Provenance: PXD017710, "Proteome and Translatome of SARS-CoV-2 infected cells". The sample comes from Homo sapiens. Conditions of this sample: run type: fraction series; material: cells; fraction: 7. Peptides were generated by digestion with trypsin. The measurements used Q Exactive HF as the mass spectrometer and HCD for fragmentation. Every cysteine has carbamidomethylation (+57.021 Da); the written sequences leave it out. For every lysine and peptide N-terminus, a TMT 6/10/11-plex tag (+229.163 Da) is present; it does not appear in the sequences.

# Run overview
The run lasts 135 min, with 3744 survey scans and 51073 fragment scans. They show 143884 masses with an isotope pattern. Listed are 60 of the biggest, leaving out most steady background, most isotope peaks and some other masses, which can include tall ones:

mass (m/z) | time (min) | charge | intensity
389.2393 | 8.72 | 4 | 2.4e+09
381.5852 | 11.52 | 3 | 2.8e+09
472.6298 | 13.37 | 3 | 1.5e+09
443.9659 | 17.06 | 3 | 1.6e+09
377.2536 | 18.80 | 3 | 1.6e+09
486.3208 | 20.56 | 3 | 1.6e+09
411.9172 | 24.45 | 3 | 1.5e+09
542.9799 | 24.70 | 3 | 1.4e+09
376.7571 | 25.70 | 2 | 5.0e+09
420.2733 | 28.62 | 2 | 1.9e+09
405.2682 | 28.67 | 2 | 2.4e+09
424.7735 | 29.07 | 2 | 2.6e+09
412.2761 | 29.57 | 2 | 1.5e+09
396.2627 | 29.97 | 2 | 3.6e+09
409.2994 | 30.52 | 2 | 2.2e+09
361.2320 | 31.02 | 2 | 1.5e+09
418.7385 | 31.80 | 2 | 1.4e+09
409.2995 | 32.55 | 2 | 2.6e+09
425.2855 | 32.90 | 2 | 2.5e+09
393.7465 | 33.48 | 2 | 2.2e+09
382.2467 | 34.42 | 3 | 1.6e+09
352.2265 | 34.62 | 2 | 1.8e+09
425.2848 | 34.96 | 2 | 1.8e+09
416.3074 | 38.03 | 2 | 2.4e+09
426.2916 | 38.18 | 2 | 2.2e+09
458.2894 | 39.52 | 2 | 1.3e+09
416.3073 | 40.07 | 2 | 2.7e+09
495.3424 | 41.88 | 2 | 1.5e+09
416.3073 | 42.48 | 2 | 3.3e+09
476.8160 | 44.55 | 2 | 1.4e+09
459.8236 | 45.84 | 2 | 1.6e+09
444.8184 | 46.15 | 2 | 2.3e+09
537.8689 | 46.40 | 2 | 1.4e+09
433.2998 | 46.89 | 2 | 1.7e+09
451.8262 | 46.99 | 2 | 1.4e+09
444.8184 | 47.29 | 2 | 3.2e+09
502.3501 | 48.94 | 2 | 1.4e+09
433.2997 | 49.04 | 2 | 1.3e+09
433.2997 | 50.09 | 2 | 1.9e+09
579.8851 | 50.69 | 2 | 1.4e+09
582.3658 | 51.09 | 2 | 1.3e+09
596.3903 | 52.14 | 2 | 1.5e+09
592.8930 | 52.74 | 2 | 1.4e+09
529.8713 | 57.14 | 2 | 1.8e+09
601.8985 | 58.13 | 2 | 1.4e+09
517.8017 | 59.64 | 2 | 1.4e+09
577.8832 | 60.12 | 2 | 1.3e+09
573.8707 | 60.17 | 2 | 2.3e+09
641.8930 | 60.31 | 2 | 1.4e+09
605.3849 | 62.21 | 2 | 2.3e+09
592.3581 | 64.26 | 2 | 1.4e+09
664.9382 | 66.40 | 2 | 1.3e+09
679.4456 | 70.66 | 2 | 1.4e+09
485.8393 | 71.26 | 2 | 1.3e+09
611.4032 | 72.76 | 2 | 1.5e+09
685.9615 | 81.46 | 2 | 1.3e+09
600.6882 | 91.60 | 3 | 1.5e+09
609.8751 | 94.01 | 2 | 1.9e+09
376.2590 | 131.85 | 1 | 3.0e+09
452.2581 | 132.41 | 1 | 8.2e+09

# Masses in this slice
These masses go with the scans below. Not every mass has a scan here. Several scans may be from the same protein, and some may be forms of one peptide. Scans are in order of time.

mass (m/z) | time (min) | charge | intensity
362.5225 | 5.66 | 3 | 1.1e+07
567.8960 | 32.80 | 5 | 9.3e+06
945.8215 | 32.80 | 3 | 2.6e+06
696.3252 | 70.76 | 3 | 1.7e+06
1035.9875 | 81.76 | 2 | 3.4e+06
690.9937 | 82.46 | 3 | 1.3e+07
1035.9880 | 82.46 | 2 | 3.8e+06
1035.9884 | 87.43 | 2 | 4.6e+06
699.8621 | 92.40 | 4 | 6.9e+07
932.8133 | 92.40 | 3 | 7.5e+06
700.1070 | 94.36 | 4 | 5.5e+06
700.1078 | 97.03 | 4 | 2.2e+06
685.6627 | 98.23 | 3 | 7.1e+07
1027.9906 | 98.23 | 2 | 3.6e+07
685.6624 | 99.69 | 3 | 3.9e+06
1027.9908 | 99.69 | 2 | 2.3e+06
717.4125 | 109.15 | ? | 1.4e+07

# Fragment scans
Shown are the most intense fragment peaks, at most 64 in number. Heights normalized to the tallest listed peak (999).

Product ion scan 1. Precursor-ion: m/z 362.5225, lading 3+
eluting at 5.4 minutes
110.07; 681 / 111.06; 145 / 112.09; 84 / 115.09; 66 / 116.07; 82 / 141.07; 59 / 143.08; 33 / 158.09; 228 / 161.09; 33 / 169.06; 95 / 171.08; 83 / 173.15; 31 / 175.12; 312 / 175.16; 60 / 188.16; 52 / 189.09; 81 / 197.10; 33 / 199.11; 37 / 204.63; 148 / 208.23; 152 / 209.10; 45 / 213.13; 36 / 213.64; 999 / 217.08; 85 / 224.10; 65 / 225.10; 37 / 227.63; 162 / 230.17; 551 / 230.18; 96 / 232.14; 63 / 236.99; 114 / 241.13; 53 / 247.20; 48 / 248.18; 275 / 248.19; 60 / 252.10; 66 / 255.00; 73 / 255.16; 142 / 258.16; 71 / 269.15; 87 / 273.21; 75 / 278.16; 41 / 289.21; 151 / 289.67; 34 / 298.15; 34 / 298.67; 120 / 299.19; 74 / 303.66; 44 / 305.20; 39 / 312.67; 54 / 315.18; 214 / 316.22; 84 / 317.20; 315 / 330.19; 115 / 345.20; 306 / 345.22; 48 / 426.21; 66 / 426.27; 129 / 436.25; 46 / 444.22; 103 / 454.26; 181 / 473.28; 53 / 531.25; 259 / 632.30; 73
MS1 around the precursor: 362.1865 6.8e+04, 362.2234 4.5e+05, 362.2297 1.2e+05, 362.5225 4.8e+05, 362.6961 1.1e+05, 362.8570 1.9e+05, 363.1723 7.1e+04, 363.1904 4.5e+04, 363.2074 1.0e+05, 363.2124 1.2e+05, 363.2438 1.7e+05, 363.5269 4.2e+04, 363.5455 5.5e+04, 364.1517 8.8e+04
Suggested sequence: SHTSEGT(-h2o)R [0.90]
Protein: Protein NDRG1 (NDRG1, Q92597)
Marked peaks:
- 175.12: y1
- 258.16: y2
- 315.18: y3
- 158.09: y3^2
- 444.22: y4
- 531.25: y5
- 632.30: y6
- 317.20: b1
- 454.26: b2
- 227.63: b2^2
- 278.16: b3^2
- 241.13: y2-NH3
- 298.15: y3-NH3
- 426.21: y4-H2O
- 436.25: b2-H2O
- 269.15: b3-H2O^2
- 312.67: b4-H2O^2
- 289.21: a1
- 426.27: a2
- 110.07: immonium H
- 112.09: immonium R-NH3
- 230.17: cleaved tag

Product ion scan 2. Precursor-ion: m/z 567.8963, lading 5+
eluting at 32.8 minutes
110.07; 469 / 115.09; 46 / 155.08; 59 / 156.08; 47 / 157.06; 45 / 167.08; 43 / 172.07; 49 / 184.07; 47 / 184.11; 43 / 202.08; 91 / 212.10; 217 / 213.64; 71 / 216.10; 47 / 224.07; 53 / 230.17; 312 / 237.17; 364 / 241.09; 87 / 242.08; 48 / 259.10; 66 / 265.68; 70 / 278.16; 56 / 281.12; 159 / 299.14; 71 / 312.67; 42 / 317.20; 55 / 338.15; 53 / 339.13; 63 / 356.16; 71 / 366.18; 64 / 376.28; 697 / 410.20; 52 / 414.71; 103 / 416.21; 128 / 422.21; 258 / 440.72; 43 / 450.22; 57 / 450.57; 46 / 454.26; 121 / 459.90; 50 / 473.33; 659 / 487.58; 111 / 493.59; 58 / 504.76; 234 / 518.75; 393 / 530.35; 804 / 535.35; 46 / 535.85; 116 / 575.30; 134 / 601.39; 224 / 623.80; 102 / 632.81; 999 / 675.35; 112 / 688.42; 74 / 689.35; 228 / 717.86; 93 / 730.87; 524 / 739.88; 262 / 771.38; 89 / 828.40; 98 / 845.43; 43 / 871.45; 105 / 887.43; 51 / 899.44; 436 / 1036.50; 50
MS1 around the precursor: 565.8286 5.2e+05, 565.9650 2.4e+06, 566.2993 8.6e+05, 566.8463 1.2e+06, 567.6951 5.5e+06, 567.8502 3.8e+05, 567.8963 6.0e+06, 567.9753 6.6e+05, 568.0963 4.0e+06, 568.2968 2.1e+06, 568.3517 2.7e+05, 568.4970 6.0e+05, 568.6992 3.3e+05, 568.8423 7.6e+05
Suggested sequence: SHTSEGAHLDITPNSGAAGNSAGPK as its M+1 isotope [0.99]
Protein: Protein NDRG1 (NDRG1, Q92597)
Marked peaks:
- 376.28: y1
- 473.33: y2
- 237.17: y2^2
- 530.35: y3
- 265.68: y3^2
- 601.39: y4
- 688.42: y5
- 317.20: b1
- 454.26: b2
- 278.16: b3^2
- 771.38: b5
- 828.40: b6
- 414.71: b6^2
- 899.44: b7
- 450.22: b7^2
- 1036.50: b8
- 518.75: b8^2
- 575.30: b9^2
- 632.81: b10^2
- 422.21: b10^3
- 689.35: b11^2
- 459.90: b11^3
- 739.88: b12^2
- 493.59: b12^3
- 845.43: b14^2
- 312.67: b4-H2O^2
- 623.80: b10-H2O^2
- 730.87: b12-H2O^2
- 871.45: a7
- 155.08: int. GP
- 172.07: int. GN
- 184.07: int. NS-H2O
- 184.11: int. PN-CO
- 202.08: int. NS
- 212.10: int. PN
- 216.10: int. SGA
- 241.09: int. NSG-H2O
- 259.10: int. NSG
- 281.12: int. PNS-H2O
- 299.14: int. PNS
- 356.16: int. PNSG
- 366.18: int. HLD
- 110.07: immonium H
- 230.17: cleaved tag

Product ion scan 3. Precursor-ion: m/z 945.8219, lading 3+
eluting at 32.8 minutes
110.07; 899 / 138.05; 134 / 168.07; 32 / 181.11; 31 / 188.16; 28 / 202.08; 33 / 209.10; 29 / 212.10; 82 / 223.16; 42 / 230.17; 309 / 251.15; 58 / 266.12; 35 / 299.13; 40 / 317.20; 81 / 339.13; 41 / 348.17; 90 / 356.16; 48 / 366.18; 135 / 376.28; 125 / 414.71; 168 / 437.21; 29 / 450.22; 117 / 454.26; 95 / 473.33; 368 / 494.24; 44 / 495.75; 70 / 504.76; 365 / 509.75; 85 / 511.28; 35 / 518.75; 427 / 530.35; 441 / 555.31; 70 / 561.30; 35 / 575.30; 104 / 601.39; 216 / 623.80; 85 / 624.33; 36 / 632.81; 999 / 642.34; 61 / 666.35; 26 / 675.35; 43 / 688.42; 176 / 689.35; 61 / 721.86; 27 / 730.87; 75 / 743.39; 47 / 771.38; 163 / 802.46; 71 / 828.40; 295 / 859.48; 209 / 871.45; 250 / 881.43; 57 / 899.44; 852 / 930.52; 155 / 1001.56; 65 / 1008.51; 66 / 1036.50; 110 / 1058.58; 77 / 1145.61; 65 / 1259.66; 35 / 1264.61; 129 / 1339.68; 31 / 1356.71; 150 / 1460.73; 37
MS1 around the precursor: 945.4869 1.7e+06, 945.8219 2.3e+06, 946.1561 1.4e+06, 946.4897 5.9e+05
Suggested sequence: SHTSEGAHLDITPNSGAAGNSAGPK as its M+1 isotope [0.99]
Protein: Protein NDRG1 (NDRG1, Q92597)
Marked peaks:
- 376.28: y1
- 473.33: y2
- 530.35: y3
- 601.39: y4
- 688.42: y5
- 802.46: y6
- 859.48: y7
- 930.52: y8
- 1001.56: y9
- 1058.58: y10
- 1145.61: y11
- 1259.66: y12
- 1356.71: y13
- 317.20: b1
- 454.26: b2
- 555.31: b3
- 642.34: b4
- 771.38: b5
- 828.40: b6
- 414.71: b6^2
- 899.44: b7
- 450.22: b7^2
- 1036.50: b8
- 518.75: b8^2
- 575.30: b9^2
- 1264.61: b10
- 632.81: b10^2
- 689.35: b11^2
- 1339.68: y13-NH3
- 624.33: b4-H2O
- 881.43: b7-H2O
- 509.75: b8-H2O^2
- 623.80: b10-H2O^2
- 1460.73: b12-H2O
- 730.87: b12-H2O^2
- 743.39: a5
- 871.45: a7
- 1008.51: a8
- 181.11: int. AH-CO
- 202.08: int. NS
- 209.10: int. AH
- 212.10: int. PN
- 223.16: int. HL-CO
- 251.15: int. HL
- 266.12: int. GAH
- 299.13: int. PNS
- 356.16: int. PNSG
- 366.18: int. HLD
- 437.21: int. AHLD
- 110.07: immonium H
- 230.17: cleaved tag

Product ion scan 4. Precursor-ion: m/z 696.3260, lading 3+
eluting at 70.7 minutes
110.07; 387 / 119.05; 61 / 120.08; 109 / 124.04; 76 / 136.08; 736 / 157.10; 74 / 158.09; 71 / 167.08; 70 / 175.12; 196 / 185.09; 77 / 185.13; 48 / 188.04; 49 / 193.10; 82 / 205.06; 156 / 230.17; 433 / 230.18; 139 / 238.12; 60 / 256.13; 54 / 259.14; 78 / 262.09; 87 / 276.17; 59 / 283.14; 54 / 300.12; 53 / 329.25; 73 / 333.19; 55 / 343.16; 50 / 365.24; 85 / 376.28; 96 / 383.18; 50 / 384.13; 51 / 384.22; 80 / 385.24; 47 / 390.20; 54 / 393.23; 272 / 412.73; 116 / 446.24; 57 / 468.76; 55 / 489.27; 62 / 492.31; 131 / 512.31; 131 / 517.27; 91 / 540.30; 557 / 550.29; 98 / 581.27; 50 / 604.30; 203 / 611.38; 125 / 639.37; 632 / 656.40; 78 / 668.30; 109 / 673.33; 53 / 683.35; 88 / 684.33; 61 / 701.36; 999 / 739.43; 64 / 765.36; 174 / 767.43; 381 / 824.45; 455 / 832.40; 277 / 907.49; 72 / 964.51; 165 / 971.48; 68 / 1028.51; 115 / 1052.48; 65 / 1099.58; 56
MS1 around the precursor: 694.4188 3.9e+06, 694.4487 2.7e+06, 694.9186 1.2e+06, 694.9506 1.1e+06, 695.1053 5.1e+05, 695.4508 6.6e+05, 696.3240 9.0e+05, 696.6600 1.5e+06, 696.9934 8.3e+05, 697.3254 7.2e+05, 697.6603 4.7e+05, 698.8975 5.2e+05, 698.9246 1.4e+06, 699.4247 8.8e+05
Suggested sequence: YFVQGM(ox)GYMPSASM(ox)TR [0.95]
Protein: Protein NDRG1 (NDRG1, Q92597)
Marked peaks:
- 175.12: y1
- 276.17: y2
- 581.27: y5
- 668.30: y6
- 765.36: y7
- 383.18: y7^2
- 393.23: b1
- 540.30: b2
- 639.37: b3
- 767.43: b4
- 824.45: b5
- 971.48: b6
- 1028.51: b7
- 158.09: y1-NH3
- 259.14: y2-NH3
- 446.24: y4-CH4SO
- 517.27: y5-CH4SO
- 604.30: y6-CH4SO
- 701.36: y7-CH4SO
- 832.40: y8-CH4SO
- 1052.48: y10-CH4SO
- 907.49: b6-CH4SO
- 964.51: b7-CH4SO
- 365.24: a1
- 512.31: a2
- 611.38: a3
- 739.43: a4
- 157.10: int. PS-CO
- 167.08: int. PS-H2O
- 185.09: int. PS
- 205.06: int. GM(ox)
- 238.12: int. PSA-H2O
- 256.13: int. PSA
- 262.09: int. GM(ox)G
- 343.16: int. PSAS
- 120.08: immonium F
- 136.08: immonium Y
- 230.17: cleaved tag

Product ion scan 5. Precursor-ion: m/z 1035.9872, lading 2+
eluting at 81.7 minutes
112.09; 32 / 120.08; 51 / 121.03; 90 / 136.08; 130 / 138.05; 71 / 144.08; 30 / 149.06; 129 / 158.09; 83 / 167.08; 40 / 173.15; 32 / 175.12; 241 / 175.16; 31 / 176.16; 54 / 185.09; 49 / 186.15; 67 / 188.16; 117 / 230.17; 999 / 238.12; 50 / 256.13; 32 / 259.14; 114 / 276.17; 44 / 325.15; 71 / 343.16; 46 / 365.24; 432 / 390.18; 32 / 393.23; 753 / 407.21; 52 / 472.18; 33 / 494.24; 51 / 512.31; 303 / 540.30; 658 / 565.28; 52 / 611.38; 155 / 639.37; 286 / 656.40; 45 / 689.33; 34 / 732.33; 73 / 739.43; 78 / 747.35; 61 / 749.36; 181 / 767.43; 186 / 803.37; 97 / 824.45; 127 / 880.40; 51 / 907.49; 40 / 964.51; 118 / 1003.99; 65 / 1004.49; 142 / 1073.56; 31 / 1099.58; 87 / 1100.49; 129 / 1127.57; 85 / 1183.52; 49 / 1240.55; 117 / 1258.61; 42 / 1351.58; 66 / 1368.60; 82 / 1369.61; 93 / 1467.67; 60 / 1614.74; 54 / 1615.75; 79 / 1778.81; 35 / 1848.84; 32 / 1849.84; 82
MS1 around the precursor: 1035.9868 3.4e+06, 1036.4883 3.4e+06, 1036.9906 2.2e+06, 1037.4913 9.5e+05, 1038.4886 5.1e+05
Compared with scan 4, the neutral mass is about 16.00 Da lighter. The peaks in common include that scan's b1, b2, b3, b4, b5, y1 and y2. Shifted by that mass: scan 4's y5 to 565.28, y7 to 749.36.
Suggested sequence: YFVQGM(ox)GYMPSASMTR [0.99]
Protein: Protein NDRG1 (NDRG1, Q92597)
Marked peaks:
- 175.12: y1
- 276.17: y2
- 407.21: y3
- 494.24: y4
- 565.28: y5
- 749.36: y7
- 880.40: y8
- 1100.49: y10
- 393.23: b1
- 540.30: b2
- 639.37: b3
- 767.43: b4
- 824.45: b5
- 158.09: y1-NH3
- 259.14: y2-NH3
- 390.18: y3-NH3
- 732.33: y7-NH3
- 1183.52: y11-CH4SO
- 1240.55: y12-CH4SO
- 1368.60: y13-CH4SO
- 1467.67: y14-CH4SO
- 1614.74: y15-CH4SO
- 907.49: b6-CH4SO
- 964.51: b7-CH4SO
- 1127.57: b8-CH4SO
- 1258.61: b9-CH4SO
- 365.24: a1
- 512.31: a2
- 611.38: a3
- 739.43: a4
- 1003.99: parent-CH4SO^2
- 167.08: int. PS-H2O
- 185.09: int. PS
- 238.12: int. PSA-H2O
- 256.13: int. PSA
- 343.16: int. PSAS
- 112.09: immonium R-NH3
- 120.08: immonium F
- 136.08: immonium Y
- 230.17: cleaved tag
- 1004.49: parent-CH4SO^2+i
- 1369.61: y13-CH4SO+i
- 1615.75: y15-CH4SO+i

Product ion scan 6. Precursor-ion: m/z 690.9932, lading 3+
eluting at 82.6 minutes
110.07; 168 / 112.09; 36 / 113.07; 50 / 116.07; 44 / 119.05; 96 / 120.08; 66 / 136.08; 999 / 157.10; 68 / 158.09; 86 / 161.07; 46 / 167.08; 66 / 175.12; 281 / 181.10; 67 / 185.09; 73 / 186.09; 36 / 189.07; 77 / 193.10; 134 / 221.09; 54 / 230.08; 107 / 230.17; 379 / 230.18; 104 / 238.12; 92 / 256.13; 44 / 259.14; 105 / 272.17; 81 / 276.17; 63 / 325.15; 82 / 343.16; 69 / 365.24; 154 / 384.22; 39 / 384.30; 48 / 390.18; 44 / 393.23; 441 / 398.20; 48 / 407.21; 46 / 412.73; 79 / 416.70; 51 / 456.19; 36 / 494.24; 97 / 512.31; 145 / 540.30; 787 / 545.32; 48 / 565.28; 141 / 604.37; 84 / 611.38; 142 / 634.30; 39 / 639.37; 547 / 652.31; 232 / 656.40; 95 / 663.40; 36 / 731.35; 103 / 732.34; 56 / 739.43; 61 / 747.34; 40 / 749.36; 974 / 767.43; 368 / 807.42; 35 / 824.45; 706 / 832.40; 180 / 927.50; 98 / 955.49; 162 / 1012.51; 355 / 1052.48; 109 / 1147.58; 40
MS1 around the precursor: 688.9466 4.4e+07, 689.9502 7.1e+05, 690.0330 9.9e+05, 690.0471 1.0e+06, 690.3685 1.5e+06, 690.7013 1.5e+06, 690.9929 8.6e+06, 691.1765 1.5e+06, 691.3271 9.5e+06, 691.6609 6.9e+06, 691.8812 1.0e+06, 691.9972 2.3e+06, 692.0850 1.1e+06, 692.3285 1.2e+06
Same neutral mass as scan 5, at another charge. A modification may sit on another residue here, which would move the fragments between the two sites. The peaks in common include scan 5's b4, b5, y1, y2, y3, y4, y5 and y7.
Suggested sequence: YFVQGMGYM(ox)PSASMTR [0.99]
Protein: Protein NDRG1 (NDRG1, Q92597)
Marked peaks:
- 175.12: y1
- 276.17: y2
- 407.21: y3
- 494.24: y4
- 565.28: y5
- 652.31: y6
- 749.36: y7
- 393.23: b1
- 540.30: b2
- 639.37: b3
- 767.43: b4
- 824.45: b5
- 955.49: b6
- 1012.51: b7
- 158.09: y1-NH3
- 259.14: y2-NH3
- 390.18: y3-NH3
- 634.30: y6-H2O
- 731.35: y7-H2O
- 732.34: y7-NH3
- 832.40: y8-CH4SO
- 1052.48: y10-CH4SO
- 807.42: b5-NH3
- 365.24: a1
- 512.31: a2
- 611.38: a3
- 739.43: a4
- 927.50: a6
- 157.10: int. PS-CO
- 161.07: int. GM-CO
- 167.08: int. PS-H2O
- 185.09: int. PS
- 186.09: int. QG
- 189.07: int. GM
- 193.10: int. GY-CO
- 221.09: int. GY
- 238.12: int. PSA-H2O
- 256.13: int. PSA
- 343.16: int. PSAS
- 112.09: immonium R-NH3
- 120.08: immonium F
- 136.08: immonium Y
- 230.17: cleaved tag

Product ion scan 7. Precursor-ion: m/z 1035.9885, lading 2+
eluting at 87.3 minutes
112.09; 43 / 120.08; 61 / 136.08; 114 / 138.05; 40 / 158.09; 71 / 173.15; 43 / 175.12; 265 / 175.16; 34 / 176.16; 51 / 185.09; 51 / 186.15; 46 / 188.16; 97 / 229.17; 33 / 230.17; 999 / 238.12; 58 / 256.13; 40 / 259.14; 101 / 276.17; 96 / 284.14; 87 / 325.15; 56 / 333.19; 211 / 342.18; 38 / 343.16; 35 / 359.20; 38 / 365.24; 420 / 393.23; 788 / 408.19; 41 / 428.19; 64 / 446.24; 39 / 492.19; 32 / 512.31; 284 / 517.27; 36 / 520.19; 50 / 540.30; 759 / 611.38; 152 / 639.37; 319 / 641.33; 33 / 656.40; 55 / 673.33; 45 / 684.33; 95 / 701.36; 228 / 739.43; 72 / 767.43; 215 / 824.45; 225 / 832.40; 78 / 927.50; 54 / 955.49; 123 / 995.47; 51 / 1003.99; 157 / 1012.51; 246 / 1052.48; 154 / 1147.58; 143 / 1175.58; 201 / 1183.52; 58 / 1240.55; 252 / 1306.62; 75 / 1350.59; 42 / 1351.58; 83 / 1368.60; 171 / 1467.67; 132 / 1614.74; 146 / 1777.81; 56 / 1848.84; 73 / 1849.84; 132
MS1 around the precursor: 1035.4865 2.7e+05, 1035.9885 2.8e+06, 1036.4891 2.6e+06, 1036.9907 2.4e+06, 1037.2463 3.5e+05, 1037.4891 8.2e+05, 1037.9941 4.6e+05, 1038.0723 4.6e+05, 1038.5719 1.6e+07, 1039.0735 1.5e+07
The same precursor as scan 5, but 6 min later. A modification may sit on another residue here, which would move the fragments between the two sites. Shared peaks include that scan's b1, b2, b3, b4, b5, y1 and y2.
Suggested sequence: YFVQGMGYMPSASM(ox)TR [0.80] or YFVQGMGYM(ox)PSASMTR [0.15]
Protein: Protein NDRG1 (NDRG1, Q92597)
Marked peaks (top candidate):
- 175.12: y1
- 276.17: y2
- 393.23: b1
- 540.30: b2
- 639.37: b3
- 767.43: b4
- 824.45: b5
- 955.49: b6
- 1012.51: b7
- 1175.58: b8
- 1306.62: b9
- 158.09: y1-NH3
- 259.14: y2-NH3
- 359.20: y3-CH4SO
- 446.24: y4-CH4SO
- 517.27: y5-CH4SO
- 701.36: y7-CH4SO
- 832.40: y8-CH4SO
- 995.47: y9-CH4SO
- 1052.48: y10-CH4SO
- 1183.52: y11-CH4SO
- 1240.55: y12-CH4SO
- 1368.60: y13-CH4SO
- 1467.67: y14-CH4SO
- 1614.74: y15-CH4SO
- 1777.81: b14-H2O
- 365.24: a1
- 512.31: a2
- 611.38: a3
- 739.43: a4
- 927.50: a6
- 1147.58: a8
- 1003.99: parent-CH4SO^2
- 185.09: int. PS
- 238.12: int. PSA-H2O
- 256.13: int. PSA
- 343.16: int. PSAS
- 112.09: immonium R-NH3
- 120.08: immonium F
- 136.08: immonium Y
- 230.17: cleaved tag

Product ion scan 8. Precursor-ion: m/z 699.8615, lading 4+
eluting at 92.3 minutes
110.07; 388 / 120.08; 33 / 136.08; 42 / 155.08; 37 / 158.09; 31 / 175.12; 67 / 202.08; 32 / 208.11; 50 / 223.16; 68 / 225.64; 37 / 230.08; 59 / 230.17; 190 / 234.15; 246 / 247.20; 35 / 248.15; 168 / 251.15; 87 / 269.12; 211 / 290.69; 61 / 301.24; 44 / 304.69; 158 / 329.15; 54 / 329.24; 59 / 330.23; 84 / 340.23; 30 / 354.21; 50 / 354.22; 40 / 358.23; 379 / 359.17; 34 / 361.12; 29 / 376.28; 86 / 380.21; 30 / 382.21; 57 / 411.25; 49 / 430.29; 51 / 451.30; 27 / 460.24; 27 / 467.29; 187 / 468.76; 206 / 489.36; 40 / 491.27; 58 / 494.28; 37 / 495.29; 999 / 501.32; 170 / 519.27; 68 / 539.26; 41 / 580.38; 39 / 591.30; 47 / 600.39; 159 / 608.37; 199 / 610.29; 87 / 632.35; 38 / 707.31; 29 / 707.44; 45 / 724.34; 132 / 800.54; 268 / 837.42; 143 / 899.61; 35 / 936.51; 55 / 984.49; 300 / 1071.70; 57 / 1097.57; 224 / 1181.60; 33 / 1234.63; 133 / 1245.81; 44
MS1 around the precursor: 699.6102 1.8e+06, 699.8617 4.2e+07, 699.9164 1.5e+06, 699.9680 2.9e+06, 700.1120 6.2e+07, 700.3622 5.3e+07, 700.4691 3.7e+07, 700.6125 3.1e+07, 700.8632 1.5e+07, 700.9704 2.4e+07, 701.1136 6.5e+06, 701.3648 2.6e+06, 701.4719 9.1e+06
Suggested sequence: QHIVNDMNPGNLHLFINAYNSR [0.99]
Protein: Protein NDRG1 (NDRG1, Q92597)
Marked peaks:
- 175.12: y1
- 539.26: y4
- 610.29: y5
- 724.34: y6
- 837.42: y7
- 984.49: y8
- 1097.57: y9
- 1234.63: y10
- 358.23: b1
- 495.29: b2
- 248.15: b2^2
- 608.37: b3
- 304.69: b3^2
- 707.44: b4
- 354.22: b4^2
- 411.25: b5^2
- 936.51: b6
- 468.76: b6^2
- 1181.60: b8
- 591.30: b8^2
- 158.09: y1-NH3
- 359.17: y3-NH3
- 707.31: y6-NH3
- 460.24: b6-NH3^2
- 330.23: a1
- 467.29: a2
- 580.38: a3
- 155.08: int. PG
- 202.08: int. NS
- 223.16: int. HI-CO
- 230.08: int. ND
- 251.15: int. HI
- 269.12: int. NPG
- 329.15: int. VND
- 361.12: int. NDM
- 382.21: int. PGNL
- 519.27: int. PGNLH
- 632.35: int. PGNLHL
- 110.07: immonium H
- 120.08: immonium F
- 136.08: immonium Y
- 230.17: cleaved tag
Probably co-isolated: VTAVPTLLK/2 at m/z 700.47, with y1 376.28, b2 430.29, y2 489.36, b3 501.32, b4 600.39, y5 800.54, y6 899.61, y8 1071.70

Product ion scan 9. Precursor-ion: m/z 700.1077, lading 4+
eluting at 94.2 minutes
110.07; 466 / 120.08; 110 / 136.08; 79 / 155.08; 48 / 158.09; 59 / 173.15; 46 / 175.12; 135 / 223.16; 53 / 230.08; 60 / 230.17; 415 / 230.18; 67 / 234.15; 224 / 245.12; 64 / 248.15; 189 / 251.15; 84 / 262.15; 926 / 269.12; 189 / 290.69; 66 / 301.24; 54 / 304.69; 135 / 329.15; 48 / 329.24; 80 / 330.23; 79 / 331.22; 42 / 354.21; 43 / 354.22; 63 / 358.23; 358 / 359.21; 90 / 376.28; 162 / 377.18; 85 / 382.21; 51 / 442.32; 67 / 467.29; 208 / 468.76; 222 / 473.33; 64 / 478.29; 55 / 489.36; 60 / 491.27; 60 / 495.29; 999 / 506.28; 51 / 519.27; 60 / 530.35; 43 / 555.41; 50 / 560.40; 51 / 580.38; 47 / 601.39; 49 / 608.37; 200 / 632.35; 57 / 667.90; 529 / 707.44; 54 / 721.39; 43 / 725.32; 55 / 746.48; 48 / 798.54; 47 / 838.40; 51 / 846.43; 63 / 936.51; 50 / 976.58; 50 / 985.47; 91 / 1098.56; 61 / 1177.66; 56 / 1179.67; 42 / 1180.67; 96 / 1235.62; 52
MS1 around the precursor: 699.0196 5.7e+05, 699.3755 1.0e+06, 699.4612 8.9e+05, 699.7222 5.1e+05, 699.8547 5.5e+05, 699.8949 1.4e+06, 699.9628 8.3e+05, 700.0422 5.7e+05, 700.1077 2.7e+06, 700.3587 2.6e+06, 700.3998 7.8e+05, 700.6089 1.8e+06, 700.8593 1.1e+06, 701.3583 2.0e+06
Compared with scan 8, this peptide measures about 0.98 Da heavier. Shared peaks include that scan's b2^2, b3, b3^2, b4, b4^2, b6, b6^2 and y1. Shifted by that mass: that scan's y6 to 725.32, y7 to 838.40, y8 to 985.47, y9 to 1098.56, y10 to 1235.62.
Suggested sequence: QHIVNDMNPGNLHLFINAYN(deam)SR [0.98]
Protein: Protein NDRG1 (NDRG1, Q92597)
Marked peaks:
- 175.12: y1
- 262.15: y2
- 377.18: y3
- 725.32: y6
- 838.40: y7
- 985.47: y8
- 1098.56: y9
- 1235.62: y10
- 358.23: b1
- 495.29: b2
- 248.15: b2^2
- 608.37: b3
- 304.69: b3^2
- 707.44: b4
- 354.22: b4^2
- 936.51: b6
- 468.76: b6^2
- 158.09: y1-NH3
- 245.12: y2-NH3
- 330.23: a1
- 467.29: a2
- 580.38: a3
- 155.08: int. PG
- 223.16: int. HI-CO
- 230.08: int. ND
- 251.15: int. HI
- 269.12: int. NPG
- 329.15: int. VND
- 382.21: int. PGNL
- 519.27: int. PGNLH
- 632.35: int. PGNLHL
- 110.07: immonium H
- 120.08: immonium F
- 136.08: immonium Y
- 230.17: cleaved tag

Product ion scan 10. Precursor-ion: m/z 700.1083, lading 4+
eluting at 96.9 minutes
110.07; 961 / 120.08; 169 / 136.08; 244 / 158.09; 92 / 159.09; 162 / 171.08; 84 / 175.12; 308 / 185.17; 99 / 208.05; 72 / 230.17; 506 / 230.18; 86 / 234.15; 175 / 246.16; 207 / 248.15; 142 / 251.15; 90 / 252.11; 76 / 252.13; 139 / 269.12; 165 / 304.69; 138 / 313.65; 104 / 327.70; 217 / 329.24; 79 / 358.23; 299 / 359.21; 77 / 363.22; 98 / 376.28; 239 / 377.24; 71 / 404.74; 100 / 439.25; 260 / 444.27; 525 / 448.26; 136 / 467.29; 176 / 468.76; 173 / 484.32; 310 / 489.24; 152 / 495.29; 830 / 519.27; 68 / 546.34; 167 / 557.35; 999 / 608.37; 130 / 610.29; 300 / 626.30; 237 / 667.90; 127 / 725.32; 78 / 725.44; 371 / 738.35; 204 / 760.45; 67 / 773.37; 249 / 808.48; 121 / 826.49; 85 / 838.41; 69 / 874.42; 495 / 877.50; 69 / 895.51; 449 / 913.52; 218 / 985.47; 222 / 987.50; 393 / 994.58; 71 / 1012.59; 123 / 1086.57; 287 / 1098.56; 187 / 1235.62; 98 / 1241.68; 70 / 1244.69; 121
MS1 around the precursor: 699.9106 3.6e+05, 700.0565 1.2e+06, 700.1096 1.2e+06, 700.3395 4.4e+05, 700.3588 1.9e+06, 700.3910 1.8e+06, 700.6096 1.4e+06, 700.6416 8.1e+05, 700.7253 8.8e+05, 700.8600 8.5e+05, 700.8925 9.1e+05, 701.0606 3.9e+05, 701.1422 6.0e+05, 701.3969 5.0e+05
The same precursor as scan 9, but 3 min later. A modification may sit on another residue here, which would move the fragments between the two sites. Shared peaks include that scan's b3^2, b6^2, y1, y6, y7, y8, y9 and y10.
Suggested sequence: QHIVNDMNPGNLHLFIN(deam)AYNSR [0.98]
Protein: Protein NDRG1 (NDRG1, Q92597)
Marked peaks:
- 175.12: y1
- 610.29: y5
- 725.32: y6
- 838.41: y7
- 985.47: y8
- 1098.56: y9
- 1235.62: y10
- 358.23: b1
- 495.29: b2
- 248.15: b2^2
- 608.37: b3
- 304.69: b3^2
- 468.76: b6^2
- 158.09: y1-NH3
- 467.29: a2
- 269.12: int. NPG
- 519.27: int. PGNLH
- 110.07: immonium H
- 120.08: immonium F
- 136.08: immonium Y
- 230.17: cleaved tag

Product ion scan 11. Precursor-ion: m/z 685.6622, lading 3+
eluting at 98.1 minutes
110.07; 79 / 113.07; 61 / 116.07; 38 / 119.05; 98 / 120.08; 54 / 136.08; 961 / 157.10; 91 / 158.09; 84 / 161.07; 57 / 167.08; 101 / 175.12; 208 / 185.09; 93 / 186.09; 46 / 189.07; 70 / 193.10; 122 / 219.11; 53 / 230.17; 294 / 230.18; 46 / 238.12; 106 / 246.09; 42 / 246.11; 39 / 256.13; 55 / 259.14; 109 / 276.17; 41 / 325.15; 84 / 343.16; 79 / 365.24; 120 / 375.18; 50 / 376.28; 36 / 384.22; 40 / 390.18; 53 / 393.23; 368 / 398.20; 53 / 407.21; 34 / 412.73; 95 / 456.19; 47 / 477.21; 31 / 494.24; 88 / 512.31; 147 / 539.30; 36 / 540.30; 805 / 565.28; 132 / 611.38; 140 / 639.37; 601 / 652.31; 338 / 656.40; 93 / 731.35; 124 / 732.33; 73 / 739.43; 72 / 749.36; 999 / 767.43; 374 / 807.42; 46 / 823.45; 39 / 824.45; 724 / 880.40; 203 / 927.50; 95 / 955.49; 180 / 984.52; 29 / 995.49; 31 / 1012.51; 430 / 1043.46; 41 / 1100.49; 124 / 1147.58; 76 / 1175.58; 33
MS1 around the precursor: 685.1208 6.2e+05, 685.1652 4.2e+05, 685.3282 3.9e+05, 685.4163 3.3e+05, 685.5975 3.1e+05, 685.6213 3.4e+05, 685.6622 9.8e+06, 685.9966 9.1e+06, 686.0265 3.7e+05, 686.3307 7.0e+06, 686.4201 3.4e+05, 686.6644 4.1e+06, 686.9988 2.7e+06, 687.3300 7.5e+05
Compared with scan 6, the neutral mass is about 15.99 Da lighter. Shared peaks include scan 6's b7, y1, y2, y3, y4, y5, y6 and y7.
Suggested sequence: YFVQGMGYMPSASMTR [0.99]
Protein: Protein NDRG1 (NDRG1, Q92597)
Marked peaks:
- 175.12: y1
- 276.17: y2
- 407.21: y3
- 494.24: y4
- 565.28: y5
- 652.31: y6
- 749.36: y7
- 375.18: y7^2
- 880.40: y8
- 1043.46: y9
- 1100.49: y10
- 393.23: b1
- 540.30: b2
- 639.37: b3
- 767.43: b4
- 824.45: b5
- 955.49: b6
- 1012.51: b7
- 1175.58: b8
- 158.09: y1-NH3
- 259.14: y2-NH3
- 390.18: y3-NH3
- 477.21: y4-NH3
- 731.35: y7-H2O
- 732.33: y7-NH3
- 807.42: b5-NH3
- 995.49: b7-NH3
- 365.24: a1
- 512.31: a2
- 611.38: a3
- 739.43: a4
- 927.50: a6
- 984.52: a7
- 1147.58: a8
- 157.10: int. PS-CO
- 161.07: int. GM-CO
- 167.08: int. PS-H2O
- 185.09: int. PS
- 186.09: int. QG
- 189.07: int. GM
- 238.12: int. PSA-H2O
- 246.09: int. GMG
- 246.11: int. SAS
- 256.13: int. PSA
- 343.16: int. PSAS
- 120.08: immonium F
- 136.08: immonium Y
- 230.17: cleaved tag

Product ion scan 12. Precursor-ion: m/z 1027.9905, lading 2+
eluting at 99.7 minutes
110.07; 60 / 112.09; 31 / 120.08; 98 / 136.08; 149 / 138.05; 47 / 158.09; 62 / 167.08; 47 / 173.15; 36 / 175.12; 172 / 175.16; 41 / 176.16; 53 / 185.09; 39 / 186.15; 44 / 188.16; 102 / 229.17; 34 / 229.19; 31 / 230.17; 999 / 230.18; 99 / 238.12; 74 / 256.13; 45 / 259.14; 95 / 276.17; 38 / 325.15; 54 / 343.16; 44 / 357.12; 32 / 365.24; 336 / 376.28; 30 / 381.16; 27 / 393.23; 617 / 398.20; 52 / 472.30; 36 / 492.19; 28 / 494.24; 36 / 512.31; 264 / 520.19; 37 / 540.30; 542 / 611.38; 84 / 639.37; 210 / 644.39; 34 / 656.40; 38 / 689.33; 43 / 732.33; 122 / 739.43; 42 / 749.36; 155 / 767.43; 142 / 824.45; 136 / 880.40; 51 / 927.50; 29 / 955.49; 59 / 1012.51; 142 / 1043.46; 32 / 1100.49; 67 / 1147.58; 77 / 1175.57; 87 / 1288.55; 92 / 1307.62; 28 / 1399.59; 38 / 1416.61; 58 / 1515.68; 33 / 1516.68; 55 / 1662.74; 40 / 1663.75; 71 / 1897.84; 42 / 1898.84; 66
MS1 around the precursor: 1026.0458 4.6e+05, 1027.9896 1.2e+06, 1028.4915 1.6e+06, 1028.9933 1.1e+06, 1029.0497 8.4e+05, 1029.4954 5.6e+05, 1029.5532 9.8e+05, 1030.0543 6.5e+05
The same neutral mass as scan 11, at another charge, but 2 min later. Recurring here: scan 11's b8, y1, y2, y4, y7, y8, y9 and y10.
Suggested sequence: YFVQGMGYMPSASMTR [0.99]
Protein: Protein NDRG1 (NDRG1, Q92597)
Marked peaks:
- 175.12: y1
- 276.17: y2
- 494.24: y4
- 749.36: y7
- 880.40: y8
- 1043.46: y9
- 1100.49: y10
- 1288.55: y12
- 1416.61: y13
- 1515.68: y14
- 1662.74: y15
- 393.23: b1
- 540.30: b2
- 639.37: b3
- 767.43: b4
- 824.45: b5
- 955.49: b6
- 1012.51: b7
- 1175.57: b8
- 158.09: y1-NH3
- 259.14: y2-NH3
- 732.33: y7-NH3
- 1399.59: y13-NH3
- 365.24: a1
- 512.31: a2
- 611.38: a3
- 739.43: a4
- 927.50: a6
- 1147.58: a8
- 167.08: int. PS-H2O
- 185.09: int. PS
- 238.12: int. PSA-H2O
- 256.13: int. PSA
- 343.16: int. PSAS
- 112.09: immonium R-NH3
- 120.08: immonium F
- 136.08: immonium Y
- 230.17: cleaved tag
- 1516.68: y14+i
- 1663.75: y15+i

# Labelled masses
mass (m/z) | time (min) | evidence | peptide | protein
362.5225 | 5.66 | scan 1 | SHTSEGT(-h2o)R | NDRG1
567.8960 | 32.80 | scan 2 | SHTSEGAHLDITPNSGAAGNSAGPK as its M+1 isotope | NDRG1
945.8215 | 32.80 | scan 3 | SHTSEGAHLDITPNSGAAGNSAGPK as its M+1 isotope | NDRG1
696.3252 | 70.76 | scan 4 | YFVQGM(ox)GYMPSASM(ox)TR | NDRG1
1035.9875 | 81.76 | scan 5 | YFVQGM(ox)GYMPSASMTR | NDRG1
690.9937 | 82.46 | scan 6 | YFVQGMGYM(ox)PSASMTR | NDRG1
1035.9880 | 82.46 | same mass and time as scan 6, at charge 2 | YFVQGMGYM(ox)PSASMTR | NDRG1
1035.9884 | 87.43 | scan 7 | YFVQGMGYMPSASM(ox)TR (site uncertain) | NDRG1
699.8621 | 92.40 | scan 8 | QHIVNDMNPGNLHLFINAYNSR | NDRG1
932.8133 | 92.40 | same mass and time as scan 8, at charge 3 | QHIVNDMNPGNLHLFINAYNSR | NDRG1
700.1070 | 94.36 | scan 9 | QHIVNDMNPGNLHLFINAYN(deam)SR | NDRG1
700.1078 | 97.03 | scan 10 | QHIVNDMNPGNLHLFIN(deam)AYNSR | NDRG1
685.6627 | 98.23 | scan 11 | YFVQGMGYMPSASMTR | NDRG1
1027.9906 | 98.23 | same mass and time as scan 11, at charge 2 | YFVQGMGYMPSASMTR | NDRG1
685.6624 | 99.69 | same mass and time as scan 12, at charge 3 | YFVQGMGYMPSASMTR | NDRG1
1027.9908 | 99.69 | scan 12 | YFVQGMGYMPSASMTR | NDRG1
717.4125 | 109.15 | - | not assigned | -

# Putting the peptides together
- Scans 1, 2, 3, 4, 5, 6, 7, 8, 9, 10, 11 and 12: 4 peptides of Protein NDRG1 (NDRG1, Q92597). These scans cover residues 213-234, 307-322, 344-351 and 364-388 of its 394 residues.